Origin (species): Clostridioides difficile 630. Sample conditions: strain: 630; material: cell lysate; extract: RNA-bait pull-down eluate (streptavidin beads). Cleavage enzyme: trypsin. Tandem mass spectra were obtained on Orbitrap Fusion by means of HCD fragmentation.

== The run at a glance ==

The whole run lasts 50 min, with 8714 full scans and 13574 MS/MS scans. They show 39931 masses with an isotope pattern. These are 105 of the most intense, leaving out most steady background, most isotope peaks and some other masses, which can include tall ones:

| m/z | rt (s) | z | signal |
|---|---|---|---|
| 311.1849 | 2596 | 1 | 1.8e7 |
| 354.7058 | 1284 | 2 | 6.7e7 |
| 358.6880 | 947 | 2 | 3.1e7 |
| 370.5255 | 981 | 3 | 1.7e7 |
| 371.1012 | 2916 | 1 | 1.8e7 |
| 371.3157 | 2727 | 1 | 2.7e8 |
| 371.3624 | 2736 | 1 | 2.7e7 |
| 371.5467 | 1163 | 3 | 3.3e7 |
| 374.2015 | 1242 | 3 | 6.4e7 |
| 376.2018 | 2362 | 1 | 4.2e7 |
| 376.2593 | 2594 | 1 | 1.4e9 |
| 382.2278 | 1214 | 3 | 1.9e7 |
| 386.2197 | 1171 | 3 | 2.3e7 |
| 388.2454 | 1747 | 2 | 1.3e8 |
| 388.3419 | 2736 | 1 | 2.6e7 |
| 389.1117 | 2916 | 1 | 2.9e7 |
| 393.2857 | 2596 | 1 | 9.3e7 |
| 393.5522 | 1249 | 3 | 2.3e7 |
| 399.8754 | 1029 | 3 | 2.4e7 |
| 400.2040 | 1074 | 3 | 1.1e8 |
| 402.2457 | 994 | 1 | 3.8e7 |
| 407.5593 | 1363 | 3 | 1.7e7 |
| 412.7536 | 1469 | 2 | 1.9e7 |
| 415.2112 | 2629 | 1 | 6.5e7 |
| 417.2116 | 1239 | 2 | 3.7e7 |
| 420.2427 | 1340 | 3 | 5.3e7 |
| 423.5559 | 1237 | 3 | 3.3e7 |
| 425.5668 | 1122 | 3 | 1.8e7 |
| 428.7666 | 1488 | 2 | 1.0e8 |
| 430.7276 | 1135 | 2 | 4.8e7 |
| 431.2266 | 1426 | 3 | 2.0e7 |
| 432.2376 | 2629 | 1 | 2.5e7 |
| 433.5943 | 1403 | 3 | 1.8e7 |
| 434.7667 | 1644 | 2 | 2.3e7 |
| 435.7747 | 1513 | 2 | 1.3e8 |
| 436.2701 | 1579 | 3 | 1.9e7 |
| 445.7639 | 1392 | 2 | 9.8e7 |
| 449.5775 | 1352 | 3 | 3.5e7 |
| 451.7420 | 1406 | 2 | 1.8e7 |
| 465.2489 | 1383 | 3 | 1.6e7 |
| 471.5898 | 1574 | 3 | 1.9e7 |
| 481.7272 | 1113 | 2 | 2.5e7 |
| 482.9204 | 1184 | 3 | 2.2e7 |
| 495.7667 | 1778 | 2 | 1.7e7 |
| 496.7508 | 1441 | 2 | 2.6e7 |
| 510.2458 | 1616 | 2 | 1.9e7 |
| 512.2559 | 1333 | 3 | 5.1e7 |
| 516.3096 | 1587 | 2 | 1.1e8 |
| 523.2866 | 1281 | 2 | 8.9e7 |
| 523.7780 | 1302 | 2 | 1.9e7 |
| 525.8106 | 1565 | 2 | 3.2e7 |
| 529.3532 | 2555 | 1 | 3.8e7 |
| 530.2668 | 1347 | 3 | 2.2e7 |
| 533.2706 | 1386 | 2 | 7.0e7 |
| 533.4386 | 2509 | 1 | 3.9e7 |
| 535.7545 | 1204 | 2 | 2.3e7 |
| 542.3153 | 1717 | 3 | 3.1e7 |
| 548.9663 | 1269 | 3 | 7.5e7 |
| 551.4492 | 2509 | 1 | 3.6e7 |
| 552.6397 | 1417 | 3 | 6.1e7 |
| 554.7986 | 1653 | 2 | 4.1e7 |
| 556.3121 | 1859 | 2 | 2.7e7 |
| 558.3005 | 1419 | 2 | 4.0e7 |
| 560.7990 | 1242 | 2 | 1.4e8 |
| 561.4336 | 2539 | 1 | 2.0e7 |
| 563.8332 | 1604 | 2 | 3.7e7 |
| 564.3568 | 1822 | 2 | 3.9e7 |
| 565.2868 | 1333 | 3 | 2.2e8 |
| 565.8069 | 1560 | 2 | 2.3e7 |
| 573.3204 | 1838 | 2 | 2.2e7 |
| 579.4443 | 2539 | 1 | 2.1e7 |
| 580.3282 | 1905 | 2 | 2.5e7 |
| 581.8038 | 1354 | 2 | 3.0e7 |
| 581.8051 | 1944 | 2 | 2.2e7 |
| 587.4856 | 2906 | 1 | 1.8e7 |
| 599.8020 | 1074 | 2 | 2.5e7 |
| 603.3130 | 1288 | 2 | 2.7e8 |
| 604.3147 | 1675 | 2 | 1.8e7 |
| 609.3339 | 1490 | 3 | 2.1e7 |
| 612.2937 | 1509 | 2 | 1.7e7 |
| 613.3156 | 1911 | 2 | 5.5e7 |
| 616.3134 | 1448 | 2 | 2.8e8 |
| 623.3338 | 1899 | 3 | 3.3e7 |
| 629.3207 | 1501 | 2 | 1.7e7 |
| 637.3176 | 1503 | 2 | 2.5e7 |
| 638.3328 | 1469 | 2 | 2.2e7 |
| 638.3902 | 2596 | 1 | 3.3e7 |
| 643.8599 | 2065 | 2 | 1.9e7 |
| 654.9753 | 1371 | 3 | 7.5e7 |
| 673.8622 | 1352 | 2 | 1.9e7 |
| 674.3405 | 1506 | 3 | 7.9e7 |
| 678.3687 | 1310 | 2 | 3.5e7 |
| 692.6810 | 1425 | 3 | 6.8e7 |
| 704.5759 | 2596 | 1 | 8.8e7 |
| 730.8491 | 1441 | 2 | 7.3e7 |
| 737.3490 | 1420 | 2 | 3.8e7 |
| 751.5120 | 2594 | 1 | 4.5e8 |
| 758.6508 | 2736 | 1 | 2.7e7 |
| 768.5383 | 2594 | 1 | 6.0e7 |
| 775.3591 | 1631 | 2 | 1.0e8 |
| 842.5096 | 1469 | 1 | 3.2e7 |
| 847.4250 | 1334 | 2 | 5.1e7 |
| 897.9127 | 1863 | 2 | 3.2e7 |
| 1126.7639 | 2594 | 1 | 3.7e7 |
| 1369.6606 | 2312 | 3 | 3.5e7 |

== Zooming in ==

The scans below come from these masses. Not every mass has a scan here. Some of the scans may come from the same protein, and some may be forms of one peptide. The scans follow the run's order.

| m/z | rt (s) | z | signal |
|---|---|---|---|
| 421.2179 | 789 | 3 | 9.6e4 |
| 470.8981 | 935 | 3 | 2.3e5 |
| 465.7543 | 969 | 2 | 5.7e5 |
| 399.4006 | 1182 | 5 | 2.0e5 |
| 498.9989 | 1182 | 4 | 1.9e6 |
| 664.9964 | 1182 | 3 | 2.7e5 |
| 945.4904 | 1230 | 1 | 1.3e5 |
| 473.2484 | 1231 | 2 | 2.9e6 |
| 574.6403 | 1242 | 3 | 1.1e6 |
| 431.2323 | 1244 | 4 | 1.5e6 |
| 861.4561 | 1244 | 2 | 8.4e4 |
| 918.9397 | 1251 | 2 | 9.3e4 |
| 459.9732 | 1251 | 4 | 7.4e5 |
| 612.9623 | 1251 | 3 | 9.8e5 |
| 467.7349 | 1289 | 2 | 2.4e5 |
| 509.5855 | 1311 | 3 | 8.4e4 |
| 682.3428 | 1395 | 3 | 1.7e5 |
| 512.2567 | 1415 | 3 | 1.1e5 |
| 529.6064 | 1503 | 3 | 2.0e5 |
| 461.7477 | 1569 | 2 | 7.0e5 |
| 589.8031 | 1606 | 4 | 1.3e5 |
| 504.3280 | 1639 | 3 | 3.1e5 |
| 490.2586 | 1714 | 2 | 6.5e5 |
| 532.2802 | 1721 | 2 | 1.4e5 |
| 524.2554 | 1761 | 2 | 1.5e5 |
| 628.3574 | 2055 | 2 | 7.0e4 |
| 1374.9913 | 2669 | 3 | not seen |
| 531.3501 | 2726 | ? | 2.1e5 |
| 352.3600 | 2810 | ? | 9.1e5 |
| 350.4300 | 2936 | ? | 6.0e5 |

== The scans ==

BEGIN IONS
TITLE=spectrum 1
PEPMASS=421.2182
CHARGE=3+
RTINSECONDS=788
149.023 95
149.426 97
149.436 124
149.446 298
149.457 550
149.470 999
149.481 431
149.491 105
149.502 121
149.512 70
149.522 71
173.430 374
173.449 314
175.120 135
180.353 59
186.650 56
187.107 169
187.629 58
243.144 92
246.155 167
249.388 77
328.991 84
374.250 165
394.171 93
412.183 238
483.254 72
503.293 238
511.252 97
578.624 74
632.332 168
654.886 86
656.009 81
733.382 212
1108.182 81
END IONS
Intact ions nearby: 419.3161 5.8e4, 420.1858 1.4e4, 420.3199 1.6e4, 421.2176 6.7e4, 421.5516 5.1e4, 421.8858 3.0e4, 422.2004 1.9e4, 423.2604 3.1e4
First choice: EGKDVTEEKAR, secure
From: Serine--tRNA ligase (serS1, Q18C97)
Annotation:
  175.120 y1
  187.629 y3(2+)
  243.144 y4-H2O(2+)
  246.155 y2
  374.250 y3
  412.183 b4-H2O
  503.293 y4
  511.252 b5-H2O
  632.332 y5
  733.382 y6

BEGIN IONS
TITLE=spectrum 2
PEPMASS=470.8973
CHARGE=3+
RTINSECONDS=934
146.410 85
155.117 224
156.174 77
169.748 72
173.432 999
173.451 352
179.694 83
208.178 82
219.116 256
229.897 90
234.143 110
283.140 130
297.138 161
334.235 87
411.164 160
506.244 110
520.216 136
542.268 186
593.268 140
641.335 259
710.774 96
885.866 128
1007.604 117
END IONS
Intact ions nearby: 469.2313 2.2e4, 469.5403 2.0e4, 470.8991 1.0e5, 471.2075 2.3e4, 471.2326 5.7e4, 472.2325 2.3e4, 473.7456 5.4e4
First choice: M[Oxidation]VSEGHIVGNHSK, favoured
From: Polysaccharide deacetylase (CD630_27190, Q183F4), if the peptide is right
Annotation:
  219.116 a2
  234.143 y2
  411.164 internal SEGH
  520.216 b5
  542.268 y5
  593.268 b6-CH4SO
  641.335 y6

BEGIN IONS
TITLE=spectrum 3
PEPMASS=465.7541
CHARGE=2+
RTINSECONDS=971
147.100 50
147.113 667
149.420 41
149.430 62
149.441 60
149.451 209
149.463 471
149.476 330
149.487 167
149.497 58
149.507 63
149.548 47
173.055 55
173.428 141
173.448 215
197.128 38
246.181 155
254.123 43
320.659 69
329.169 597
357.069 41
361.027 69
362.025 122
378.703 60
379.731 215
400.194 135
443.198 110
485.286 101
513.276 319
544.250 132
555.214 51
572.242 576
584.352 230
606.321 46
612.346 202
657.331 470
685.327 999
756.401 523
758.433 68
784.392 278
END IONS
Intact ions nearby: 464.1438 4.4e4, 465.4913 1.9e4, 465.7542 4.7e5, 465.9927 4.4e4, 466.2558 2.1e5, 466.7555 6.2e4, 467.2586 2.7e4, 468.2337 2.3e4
First choice: GDNRELVK, favoured
From: Bifunctional ligase/repressor BirA (birA, Q181F8), if the peptide is right
Annotation:
  147.113 y1
  173.055 b2
  246.181 y2
  379.731 y6(2+)
  400.194 internal NRE
  443.198 b4
  513.276 internal NREL
  544.250 a5
  555.214 b5-NH3
  572.242 b5
  657.331 a6
  685.327 b6
  756.401 a7
  784.392 b7

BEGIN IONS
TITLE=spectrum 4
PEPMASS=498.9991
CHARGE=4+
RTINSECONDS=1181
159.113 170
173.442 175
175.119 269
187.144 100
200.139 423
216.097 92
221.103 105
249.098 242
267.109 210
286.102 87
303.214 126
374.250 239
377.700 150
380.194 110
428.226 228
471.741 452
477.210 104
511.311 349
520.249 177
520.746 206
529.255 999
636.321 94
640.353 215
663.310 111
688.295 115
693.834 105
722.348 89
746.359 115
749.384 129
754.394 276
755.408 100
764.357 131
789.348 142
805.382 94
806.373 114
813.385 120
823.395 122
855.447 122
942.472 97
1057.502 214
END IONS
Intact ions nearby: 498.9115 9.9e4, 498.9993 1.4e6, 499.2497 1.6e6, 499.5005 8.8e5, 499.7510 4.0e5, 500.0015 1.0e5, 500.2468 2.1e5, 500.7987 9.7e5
First choice: NIEHLDTIDSTNEHAKR, secure
From: Bifunctional ligase/repressor BirA (birA, Q181F8)
Annotation:
  175.119 y1
  200.139 a2
  216.097 internal TN
  249.098 internal EH-H2O
  267.109 internal EH
  303.214 y2
  374.250 y3
  377.700 y6(2+)
  380.194 internal IEH
  428.226 y7(2+)
  471.741 y8(2+)
  477.210 b4-NH3
  511.311 y4
  520.249 y9-H2O(2+)
  520.746 y9-NH3(2+)
  529.255 y9(2+)
  636.321 y11(2+)
  640.353 y5
  693.834 y12(2+)
  722.348 b6
  754.394 y6
  805.382 b7-H2O
  806.373 b7-NH3
  823.395 b7
  855.447 y7
  942.472 y8
  1057.502 y9

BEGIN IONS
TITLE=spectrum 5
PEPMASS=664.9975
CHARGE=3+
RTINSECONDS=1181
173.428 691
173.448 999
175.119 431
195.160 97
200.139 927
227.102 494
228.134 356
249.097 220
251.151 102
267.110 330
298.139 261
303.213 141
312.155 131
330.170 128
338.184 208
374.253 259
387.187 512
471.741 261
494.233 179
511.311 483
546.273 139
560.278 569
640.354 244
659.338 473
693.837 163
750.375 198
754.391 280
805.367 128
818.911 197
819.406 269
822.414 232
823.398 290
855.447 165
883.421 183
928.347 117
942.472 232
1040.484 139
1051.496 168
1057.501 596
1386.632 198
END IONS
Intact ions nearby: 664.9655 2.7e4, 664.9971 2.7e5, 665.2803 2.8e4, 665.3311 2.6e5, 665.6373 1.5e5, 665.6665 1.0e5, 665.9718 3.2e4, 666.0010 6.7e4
The same neutral mass as scan 4, at another charge and at about the same time. Shared peaks include scan 4's y4, y5, y6, y7, y8, y8(2+), y9 and y12(2+).
First choice: NIEHLDTIDSTNEHAKR, secure
From: Bifunctional ligase/repressor BirA (birA, Q181F8)
Annotation:
  175.119 y1
  200.139 a2
  228.134 b2
  249.097 internal EH-H2O
  251.151 internal HL
  267.110 internal EH
  303.213 y2
  374.253 y3
  471.741 y8(2+)
  494.233 b4
  511.311 y4
  546.273 y14(3+)
  640.354 y5
  693.837 y12(2+)
  750.375 y13(2+)
  754.391 y6
  818.911 y14(2+)
  819.406 y14(2+) 13C
  823.398 b7
  855.447 y7
  883.421 y15(2+)
  942.472 y8
  1040.484 y9-NH3
  1051.496 b9
  1057.501 y9

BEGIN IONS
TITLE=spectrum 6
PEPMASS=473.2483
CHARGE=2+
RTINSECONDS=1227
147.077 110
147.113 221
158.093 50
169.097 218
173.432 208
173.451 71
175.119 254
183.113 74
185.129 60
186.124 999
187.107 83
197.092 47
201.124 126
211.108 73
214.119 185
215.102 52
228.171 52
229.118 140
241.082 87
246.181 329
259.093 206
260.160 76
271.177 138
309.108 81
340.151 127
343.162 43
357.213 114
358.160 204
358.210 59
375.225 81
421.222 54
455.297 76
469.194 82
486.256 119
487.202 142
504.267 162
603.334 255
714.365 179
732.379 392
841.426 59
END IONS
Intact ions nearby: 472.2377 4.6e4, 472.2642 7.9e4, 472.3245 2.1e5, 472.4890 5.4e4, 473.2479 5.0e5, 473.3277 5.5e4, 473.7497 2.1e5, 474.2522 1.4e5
First choice: NVEVEEVK, secure
From: Ferredoxin/flavodoxin oxidoreductase,beta subunit (CD630_01170, Q18CK7)
Annotation:
  147.113 y1
  186.124 a2
  197.092 b2-NH3
  201.124 internal VE-CO
  211.108 internal VE-H2O
  214.119 b2
  228.171 y2-H2O
  229.118 internal VE
  241.082 internal EE-H2O
  246.181 y2
  259.093 internal EE
  340.151 internal EVE-H2O
  343.162 b3
  357.213 y3-H2O
  358.160 internal EVE
  375.225 y3
  486.256 y4-H2O
  487.202 internal EVEE
  504.267 y4
  603.334 y5
  714.365 y6-H2O
  732.379 y6

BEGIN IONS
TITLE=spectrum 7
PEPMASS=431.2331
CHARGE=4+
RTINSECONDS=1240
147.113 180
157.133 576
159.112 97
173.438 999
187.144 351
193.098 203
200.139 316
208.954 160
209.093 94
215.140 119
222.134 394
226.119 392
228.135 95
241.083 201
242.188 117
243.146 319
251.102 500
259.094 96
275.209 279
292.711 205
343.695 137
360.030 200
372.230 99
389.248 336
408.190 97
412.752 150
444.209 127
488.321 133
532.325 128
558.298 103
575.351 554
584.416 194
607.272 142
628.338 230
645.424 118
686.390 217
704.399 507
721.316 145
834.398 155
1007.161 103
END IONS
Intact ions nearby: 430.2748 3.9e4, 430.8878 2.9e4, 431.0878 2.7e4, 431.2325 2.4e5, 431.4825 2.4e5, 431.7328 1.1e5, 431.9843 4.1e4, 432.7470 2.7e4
First choice: ALKEEGYNIESVNKK, secure
From: Bifunctional ligase/repressor BirA (birA, Q181F8)
Annotation:
  147.113 y1
  157.133 a2
  275.209 y2
  343.695 y6-H2O(2+)
  372.230 y3-NH3
  389.248 y3
  444.209 b8-H2O(2+)
  488.321 y4
  575.351 y5
  628.338 b6
  686.390 y6-H2O
  704.399 y6

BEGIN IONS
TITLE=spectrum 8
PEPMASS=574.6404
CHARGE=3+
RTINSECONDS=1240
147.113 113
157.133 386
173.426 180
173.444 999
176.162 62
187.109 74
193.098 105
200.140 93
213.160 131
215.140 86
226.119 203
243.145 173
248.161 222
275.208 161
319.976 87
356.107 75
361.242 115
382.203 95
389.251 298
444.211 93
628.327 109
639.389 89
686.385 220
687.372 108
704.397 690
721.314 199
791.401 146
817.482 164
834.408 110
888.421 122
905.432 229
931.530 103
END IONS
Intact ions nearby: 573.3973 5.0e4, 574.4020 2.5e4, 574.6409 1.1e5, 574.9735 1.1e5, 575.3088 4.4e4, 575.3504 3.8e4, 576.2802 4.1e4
The same neutral mass as scan 7, in a different charge state and at about the same time. The peaks in common include that scan's b6, y1, y2, y3 and y6.
First choice: ALKEEGYNIESVNKK, secure
From: Bifunctional ligase/repressor BirA (birA, Q181F8)
Annotation:
  147.113 y1
  157.133 a2
  187.109 internal SV
  243.145 internal NK
  275.208 y2
  389.251 y3
  444.211 b8-H2O(2+)
  628.327 b6
  686.385 y6-H2O
  687.372 y6-NH3
  704.397 y6
  791.401 b7
  817.482 y7
  888.421 b8-NH3
  905.432 b8
  931.530 y8

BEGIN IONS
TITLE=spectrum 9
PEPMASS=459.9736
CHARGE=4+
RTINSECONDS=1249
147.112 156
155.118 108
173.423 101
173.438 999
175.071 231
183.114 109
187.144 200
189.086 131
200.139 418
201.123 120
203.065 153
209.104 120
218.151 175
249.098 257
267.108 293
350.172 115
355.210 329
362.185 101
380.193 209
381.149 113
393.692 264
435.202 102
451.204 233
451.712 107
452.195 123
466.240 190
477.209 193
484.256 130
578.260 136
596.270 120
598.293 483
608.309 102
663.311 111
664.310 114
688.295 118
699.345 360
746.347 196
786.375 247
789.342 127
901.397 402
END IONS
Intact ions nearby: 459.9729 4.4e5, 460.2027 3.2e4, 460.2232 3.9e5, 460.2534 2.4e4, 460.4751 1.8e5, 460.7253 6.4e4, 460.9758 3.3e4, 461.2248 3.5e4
Against scan 4, this peptide measures about 156.10 Da lighter. Moved by the same mass: scan 4's y2 to 147.112 (y1 here), y3 to 218.151 (y2 here), y4 to 355.210 (y3 here), y5 to 484.256 (y4 here), y6 to 598.293 (y5 here).
First choice: NIEHLDTIDSTNEHAK, secure
From: Bifunctional ligase/repressor BirA (birA, Q181F8)
Annotation:
  147.112 y1
  175.071 internal DS-CO
  189.086 internal ST
  200.139 a2
  201.123 y2-NH3
  203.065 internal DS
  209.104 internal HA
  218.151 y2
  249.098 internal EH-H2O
  267.108 internal EH
  350.172 y6(2+)
  355.210 y3
  362.185 internal IEH-H2O
  380.193 internal IEH
  381.149 internal NEH
  393.692 y7(2+)
  451.204 y8(2+)
  466.240 y4-H2O
  477.209 b4-NH3
  484.256 y4
  598.293 y5
  663.311 y12-H2O(2+)
  699.345 y6
  786.375 y7
  901.397 y8

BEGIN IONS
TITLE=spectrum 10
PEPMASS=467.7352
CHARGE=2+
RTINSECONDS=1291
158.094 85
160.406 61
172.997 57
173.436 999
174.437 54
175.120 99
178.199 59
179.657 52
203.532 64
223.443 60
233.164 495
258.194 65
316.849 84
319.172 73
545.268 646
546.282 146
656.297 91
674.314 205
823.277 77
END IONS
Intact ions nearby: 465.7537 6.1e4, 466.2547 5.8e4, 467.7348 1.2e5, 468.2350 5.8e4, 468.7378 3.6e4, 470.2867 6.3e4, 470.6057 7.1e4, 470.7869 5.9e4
First choice: FIEPESGR, probable
From: Coenzyme A biosynthesis bifunctional protein CoaBC (coaBC, Q182S7)
Annotation:
  158.094 y1-NH3
  175.120 y1
  233.164 a2
  319.172 y3
  545.268 y5
  656.297 y6-H2O
  674.314 y6

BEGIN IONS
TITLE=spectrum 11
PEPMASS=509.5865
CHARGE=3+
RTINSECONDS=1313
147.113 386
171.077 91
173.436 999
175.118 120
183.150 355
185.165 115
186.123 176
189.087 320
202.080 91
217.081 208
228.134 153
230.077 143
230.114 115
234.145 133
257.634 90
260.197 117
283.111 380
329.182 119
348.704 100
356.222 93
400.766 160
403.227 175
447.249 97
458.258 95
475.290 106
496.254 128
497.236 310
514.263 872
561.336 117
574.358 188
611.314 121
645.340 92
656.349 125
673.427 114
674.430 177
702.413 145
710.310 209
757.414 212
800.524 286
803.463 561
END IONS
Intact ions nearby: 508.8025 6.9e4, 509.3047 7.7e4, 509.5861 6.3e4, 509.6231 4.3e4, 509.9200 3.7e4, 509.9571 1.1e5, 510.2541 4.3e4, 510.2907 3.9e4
First choice: no confident match

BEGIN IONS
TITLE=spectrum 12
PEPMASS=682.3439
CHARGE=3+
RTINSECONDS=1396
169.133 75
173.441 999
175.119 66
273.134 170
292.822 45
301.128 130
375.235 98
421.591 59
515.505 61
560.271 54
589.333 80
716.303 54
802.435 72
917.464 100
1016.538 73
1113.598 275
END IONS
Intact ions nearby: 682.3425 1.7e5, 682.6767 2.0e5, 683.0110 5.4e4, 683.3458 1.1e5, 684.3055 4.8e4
First choice: HYIM[Oxidation]ENKPVDNVVDISR, secure
From: D-isomer specific 2-hydroxyacid dehydrogenase (CD630_33100, Q180F5)
Annotation:
  175.119 y1
  273.134 a2
  301.128 b2
  375.235 y3
  589.333 y5
  802.435 y7
  917.464 y8
  1016.538 y9
  1113.598 y10

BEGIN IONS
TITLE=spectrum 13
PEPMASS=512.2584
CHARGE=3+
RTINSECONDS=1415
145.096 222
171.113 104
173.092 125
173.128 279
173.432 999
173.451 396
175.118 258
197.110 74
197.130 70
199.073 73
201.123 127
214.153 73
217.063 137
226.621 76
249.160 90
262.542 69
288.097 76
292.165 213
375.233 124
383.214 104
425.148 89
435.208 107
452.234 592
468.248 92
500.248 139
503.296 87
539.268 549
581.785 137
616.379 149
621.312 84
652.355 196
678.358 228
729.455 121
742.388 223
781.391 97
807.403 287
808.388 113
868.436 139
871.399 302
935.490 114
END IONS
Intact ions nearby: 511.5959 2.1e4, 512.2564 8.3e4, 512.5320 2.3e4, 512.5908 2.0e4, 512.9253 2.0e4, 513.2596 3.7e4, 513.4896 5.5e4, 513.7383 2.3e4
First choice: ATSLYKEGYM[Oxidation]LSR, favoured
From: Bifunctional ligase/repressor BirA (birA, Q181F8), if the peptide is right
Annotation:
  145.096 a2
  173.092 b2
  175.118 y1
  375.233 y3
  468.248 y8-CH4SO(2+)
  500.248 y8(2+)
  581.785 y9(2+)
  678.358 y6-CH4SO
  871.399 y7
  935.490 y8-CH4SO

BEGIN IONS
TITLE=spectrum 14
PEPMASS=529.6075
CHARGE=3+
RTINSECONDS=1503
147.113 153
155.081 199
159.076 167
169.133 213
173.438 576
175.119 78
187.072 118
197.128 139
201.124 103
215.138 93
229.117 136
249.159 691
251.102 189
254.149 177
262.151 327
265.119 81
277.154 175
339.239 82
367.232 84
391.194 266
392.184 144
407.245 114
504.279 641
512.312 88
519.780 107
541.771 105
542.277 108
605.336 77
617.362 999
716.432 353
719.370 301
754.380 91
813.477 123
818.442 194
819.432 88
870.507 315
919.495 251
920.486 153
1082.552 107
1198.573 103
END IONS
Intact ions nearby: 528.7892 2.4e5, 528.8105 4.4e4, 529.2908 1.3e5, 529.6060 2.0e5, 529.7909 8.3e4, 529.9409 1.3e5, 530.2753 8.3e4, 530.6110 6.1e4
First choice: LYLDYTVNNSKEK, secure
From: Bifunctional ligase/repressor BirA (birA, Q181F8)
Annotation:
  147.113 y1
  249.159 a2
  277.154 b2
  392.184 internal YLD
  541.771 y9(2+)
  542.277 y9(2+) 13C
  605.336 y5
  719.370 y6
  818.442 y7
  919.495 y8
  1082.552 y9

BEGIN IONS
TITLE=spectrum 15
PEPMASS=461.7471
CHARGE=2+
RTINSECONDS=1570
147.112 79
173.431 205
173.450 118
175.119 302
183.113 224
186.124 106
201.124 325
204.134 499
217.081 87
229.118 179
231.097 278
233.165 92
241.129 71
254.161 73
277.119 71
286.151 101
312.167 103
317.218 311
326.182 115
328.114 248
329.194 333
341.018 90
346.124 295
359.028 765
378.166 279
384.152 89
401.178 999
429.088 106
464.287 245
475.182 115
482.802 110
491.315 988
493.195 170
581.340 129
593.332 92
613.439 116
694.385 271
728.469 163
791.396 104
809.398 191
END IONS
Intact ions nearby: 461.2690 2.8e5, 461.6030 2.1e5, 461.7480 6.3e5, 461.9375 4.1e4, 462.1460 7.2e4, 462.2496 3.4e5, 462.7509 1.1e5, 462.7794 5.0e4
First choice: LDTEFIGK, secure
From: Bifunctional ligase/repressor BirA (birA, Q181F8)
Annotation:
  147.112 y1
  186.124 y2-H2O
  201.124 a2
  204.134 y2
  229.118 b2
  317.218 y3
  328.114 internal DTE-H2O
  346.124 internal DTE
  378.166 internal TEF
  464.287 y4
  493.195 internal DTEF
  593.332 y5
  694.385 y6
  791.396 y7-H2O
  809.398 y7

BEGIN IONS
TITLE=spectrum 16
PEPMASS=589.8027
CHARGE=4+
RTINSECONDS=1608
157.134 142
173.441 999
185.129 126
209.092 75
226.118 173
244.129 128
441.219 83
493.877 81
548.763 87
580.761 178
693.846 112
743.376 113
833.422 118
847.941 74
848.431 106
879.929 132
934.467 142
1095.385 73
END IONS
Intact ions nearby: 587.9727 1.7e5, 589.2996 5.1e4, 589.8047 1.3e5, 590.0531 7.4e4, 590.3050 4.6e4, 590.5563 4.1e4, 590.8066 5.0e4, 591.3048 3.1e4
First choice: IAVNSLDGTVILSEHQDM[Oxidation]GKGR, outside chance or IAINSVDGTVILSEHQDM[Oxidation]GKGR, outside chance
Annotation, taking the likeliest candidate:
  157.134 a2
  185.129 b2
  548.763 y10-CH4SO(2+)
  580.761 y10(2+)
  693.846 y12(2+)
  743.376 y13(2+)
  879.929 y16(2+)

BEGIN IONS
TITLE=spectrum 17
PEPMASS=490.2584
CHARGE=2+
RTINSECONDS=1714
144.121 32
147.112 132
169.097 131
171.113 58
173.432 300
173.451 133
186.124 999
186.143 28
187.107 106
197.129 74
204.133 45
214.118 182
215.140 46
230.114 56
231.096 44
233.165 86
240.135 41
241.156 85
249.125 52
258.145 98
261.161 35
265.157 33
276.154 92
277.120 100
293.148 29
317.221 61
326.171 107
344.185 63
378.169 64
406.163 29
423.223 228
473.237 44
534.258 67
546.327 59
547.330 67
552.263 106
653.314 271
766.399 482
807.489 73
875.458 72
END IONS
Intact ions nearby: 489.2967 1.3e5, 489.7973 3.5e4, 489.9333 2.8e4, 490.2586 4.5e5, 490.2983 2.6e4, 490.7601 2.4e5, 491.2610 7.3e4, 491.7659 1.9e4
First choice: NVLTEFEK, secure
From: Bifunctional ligase/repressor BirA (birA, Q181F8)
Annotation:
  147.112 y1
  186.124 a2
  197.129 internal LT-H2O
  214.118 b2
  215.140 internal LT
  231.096 internal TE
  249.125 internal EF-CO
  258.145 y2-H2O
  276.154 y2
  277.120 internal EF
  406.163 internal EFE
  423.223 y3
  534.258 y4-H2O
  552.263 y4
  653.314 y5
  766.399 y6

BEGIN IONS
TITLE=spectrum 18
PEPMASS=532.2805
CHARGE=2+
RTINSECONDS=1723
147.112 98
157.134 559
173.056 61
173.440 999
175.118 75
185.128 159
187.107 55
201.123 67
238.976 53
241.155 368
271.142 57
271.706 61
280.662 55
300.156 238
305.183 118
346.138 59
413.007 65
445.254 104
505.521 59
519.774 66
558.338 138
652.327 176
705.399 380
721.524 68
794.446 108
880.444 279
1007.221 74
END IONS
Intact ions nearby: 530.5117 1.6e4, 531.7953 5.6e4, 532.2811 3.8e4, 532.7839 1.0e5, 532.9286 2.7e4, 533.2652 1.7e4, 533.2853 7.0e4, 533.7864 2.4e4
First choice: DGSVFINVGR, secure
From: D-isomer specific 2-hydroxyacid dehydrogenase (CD630_33100, Q180F5)
Annotation:
  173.056 b2
  175.118 y1
  445.254 y4
  558.338 y5

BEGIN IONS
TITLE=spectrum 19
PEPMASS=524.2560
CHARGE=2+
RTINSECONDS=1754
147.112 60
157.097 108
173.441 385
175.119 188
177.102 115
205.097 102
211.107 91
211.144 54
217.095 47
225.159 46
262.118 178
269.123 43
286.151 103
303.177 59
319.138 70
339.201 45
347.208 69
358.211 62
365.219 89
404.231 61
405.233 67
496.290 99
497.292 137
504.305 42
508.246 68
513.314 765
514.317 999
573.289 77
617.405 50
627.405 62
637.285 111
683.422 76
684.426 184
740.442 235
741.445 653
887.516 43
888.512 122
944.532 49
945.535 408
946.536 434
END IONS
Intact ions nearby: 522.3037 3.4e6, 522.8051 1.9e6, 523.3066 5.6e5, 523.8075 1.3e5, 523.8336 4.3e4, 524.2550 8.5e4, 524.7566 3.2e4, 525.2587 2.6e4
First choice: no confident match

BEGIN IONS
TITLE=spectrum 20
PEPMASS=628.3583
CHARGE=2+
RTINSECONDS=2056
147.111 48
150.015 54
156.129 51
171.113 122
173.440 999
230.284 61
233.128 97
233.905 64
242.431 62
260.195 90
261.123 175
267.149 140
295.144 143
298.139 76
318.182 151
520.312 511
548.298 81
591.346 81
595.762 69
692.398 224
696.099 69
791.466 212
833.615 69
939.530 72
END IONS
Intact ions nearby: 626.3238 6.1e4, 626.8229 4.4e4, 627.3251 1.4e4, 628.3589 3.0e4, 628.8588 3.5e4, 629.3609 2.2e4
First choice: AVFFVTAPYIK, secure
From: Polysaccharide deacetylase (CD630_27190, Q183F4)
Annotation:
  147.111 y1
  171.113 b2
  260.195 y2
  318.182 b3
  520.312 y4
  591.346 y5
  692.398 y6
  791.466 y7

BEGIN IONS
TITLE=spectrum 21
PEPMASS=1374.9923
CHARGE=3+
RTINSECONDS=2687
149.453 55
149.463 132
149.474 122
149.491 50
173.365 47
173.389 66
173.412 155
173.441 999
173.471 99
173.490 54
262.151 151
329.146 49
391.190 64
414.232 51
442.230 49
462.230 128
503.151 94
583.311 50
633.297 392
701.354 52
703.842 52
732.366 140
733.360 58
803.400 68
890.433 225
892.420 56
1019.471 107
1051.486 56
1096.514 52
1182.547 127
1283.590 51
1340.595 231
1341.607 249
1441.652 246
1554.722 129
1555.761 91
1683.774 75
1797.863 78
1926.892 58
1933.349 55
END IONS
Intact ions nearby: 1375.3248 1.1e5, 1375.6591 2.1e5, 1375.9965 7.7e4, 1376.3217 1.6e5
First choice: no peptide assigned

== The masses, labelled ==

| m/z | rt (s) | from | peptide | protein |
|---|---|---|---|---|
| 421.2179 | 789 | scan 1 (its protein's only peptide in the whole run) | EGKDVTEEKAR | serS1 (rests on one peptide) |
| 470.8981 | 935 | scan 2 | M[Oxidation]VSEGHIVGNHSK (uncertain) | Polysaccharide deacetylase (Q183F4), if the peptide is right |
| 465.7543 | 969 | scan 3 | GDNRELVK (uncertain) | birA, if the peptide is right |
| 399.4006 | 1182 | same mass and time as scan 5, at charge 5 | NIEHLDTIDSTNEHAKR | birA |
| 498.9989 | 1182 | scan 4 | NIEHLDTIDSTNEHAKR | birA |
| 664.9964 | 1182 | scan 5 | NIEHLDTIDSTNEHAKR | birA |
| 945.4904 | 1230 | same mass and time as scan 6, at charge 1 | NVEVEEVK | Ferredoxin/flavodoxin oxidoreductase,beta subunit (Q18CK7) |
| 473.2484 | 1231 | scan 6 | NVEVEEVK | Ferredoxin/flavodoxin oxidoreductase,beta subunit (Q18CK7) |
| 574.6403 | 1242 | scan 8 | ALKEEGYNIESVNKK | birA |
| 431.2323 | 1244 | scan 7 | ALKEEGYNIESVNKK | birA |
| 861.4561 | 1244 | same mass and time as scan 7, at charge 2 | ALKEEGYNIESVNKK | birA |
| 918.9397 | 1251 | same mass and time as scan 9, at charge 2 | NIEHLDTIDSTNEHAK | birA |
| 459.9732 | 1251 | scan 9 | NIEHLDTIDSTNEHAK | birA |
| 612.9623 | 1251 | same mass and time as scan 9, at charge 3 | NIEHLDTIDSTNEHAK | birA |
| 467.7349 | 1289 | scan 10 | FIEPESGR | coaBC |
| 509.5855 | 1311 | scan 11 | unknown | - |
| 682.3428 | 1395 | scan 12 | HYIM[Oxidation]ENKPVDNVVDISR | D-isomer specific 2-hydroxyacid dehydrogenase (Q180F5) |
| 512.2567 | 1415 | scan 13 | ATSLYKEGYM[Oxidation]LSR (uncertain) | birA, if the peptide is right |
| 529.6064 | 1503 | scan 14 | LYLDYTVNNSKEK | birA |
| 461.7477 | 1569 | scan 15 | LDTEFIGK | birA |
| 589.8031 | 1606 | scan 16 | IAVNSLDGTVILSEHQDM[Oxidation]GKGR (only a guess) | - |
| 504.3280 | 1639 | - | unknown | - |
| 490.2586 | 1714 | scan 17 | NVLTEFEK | birA |
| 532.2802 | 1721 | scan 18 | DGSVFINVGR | D-isomer specific 2-hydroxyacid dehydrogenase (Q180F5) |
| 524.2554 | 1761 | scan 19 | unknown | - |
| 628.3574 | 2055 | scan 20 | AVFFVTAPYIK | Polysaccharide deacetylase (Q183F4) |
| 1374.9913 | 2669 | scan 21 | unknown | - |
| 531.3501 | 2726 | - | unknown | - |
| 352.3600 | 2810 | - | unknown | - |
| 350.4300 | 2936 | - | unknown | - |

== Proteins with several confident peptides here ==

- Scans 4, 5, 7, 8, 9, 14, 15 and 17: 6 peptides of Bifunctional ligase/repressor BirA (birA, Q181F8). These scans cover residues 39-53, 74-98 and 241-261 of its 325 residues. Scans 3 and 13 may belong here too.
- Scans 12 and 18: 2 peptides of D-isomer specific 2-hydroxyacid dehydrogenase (CD630_33100, Q180F5). These scans cover residues 217-226 and 294-310 of its 312 residues.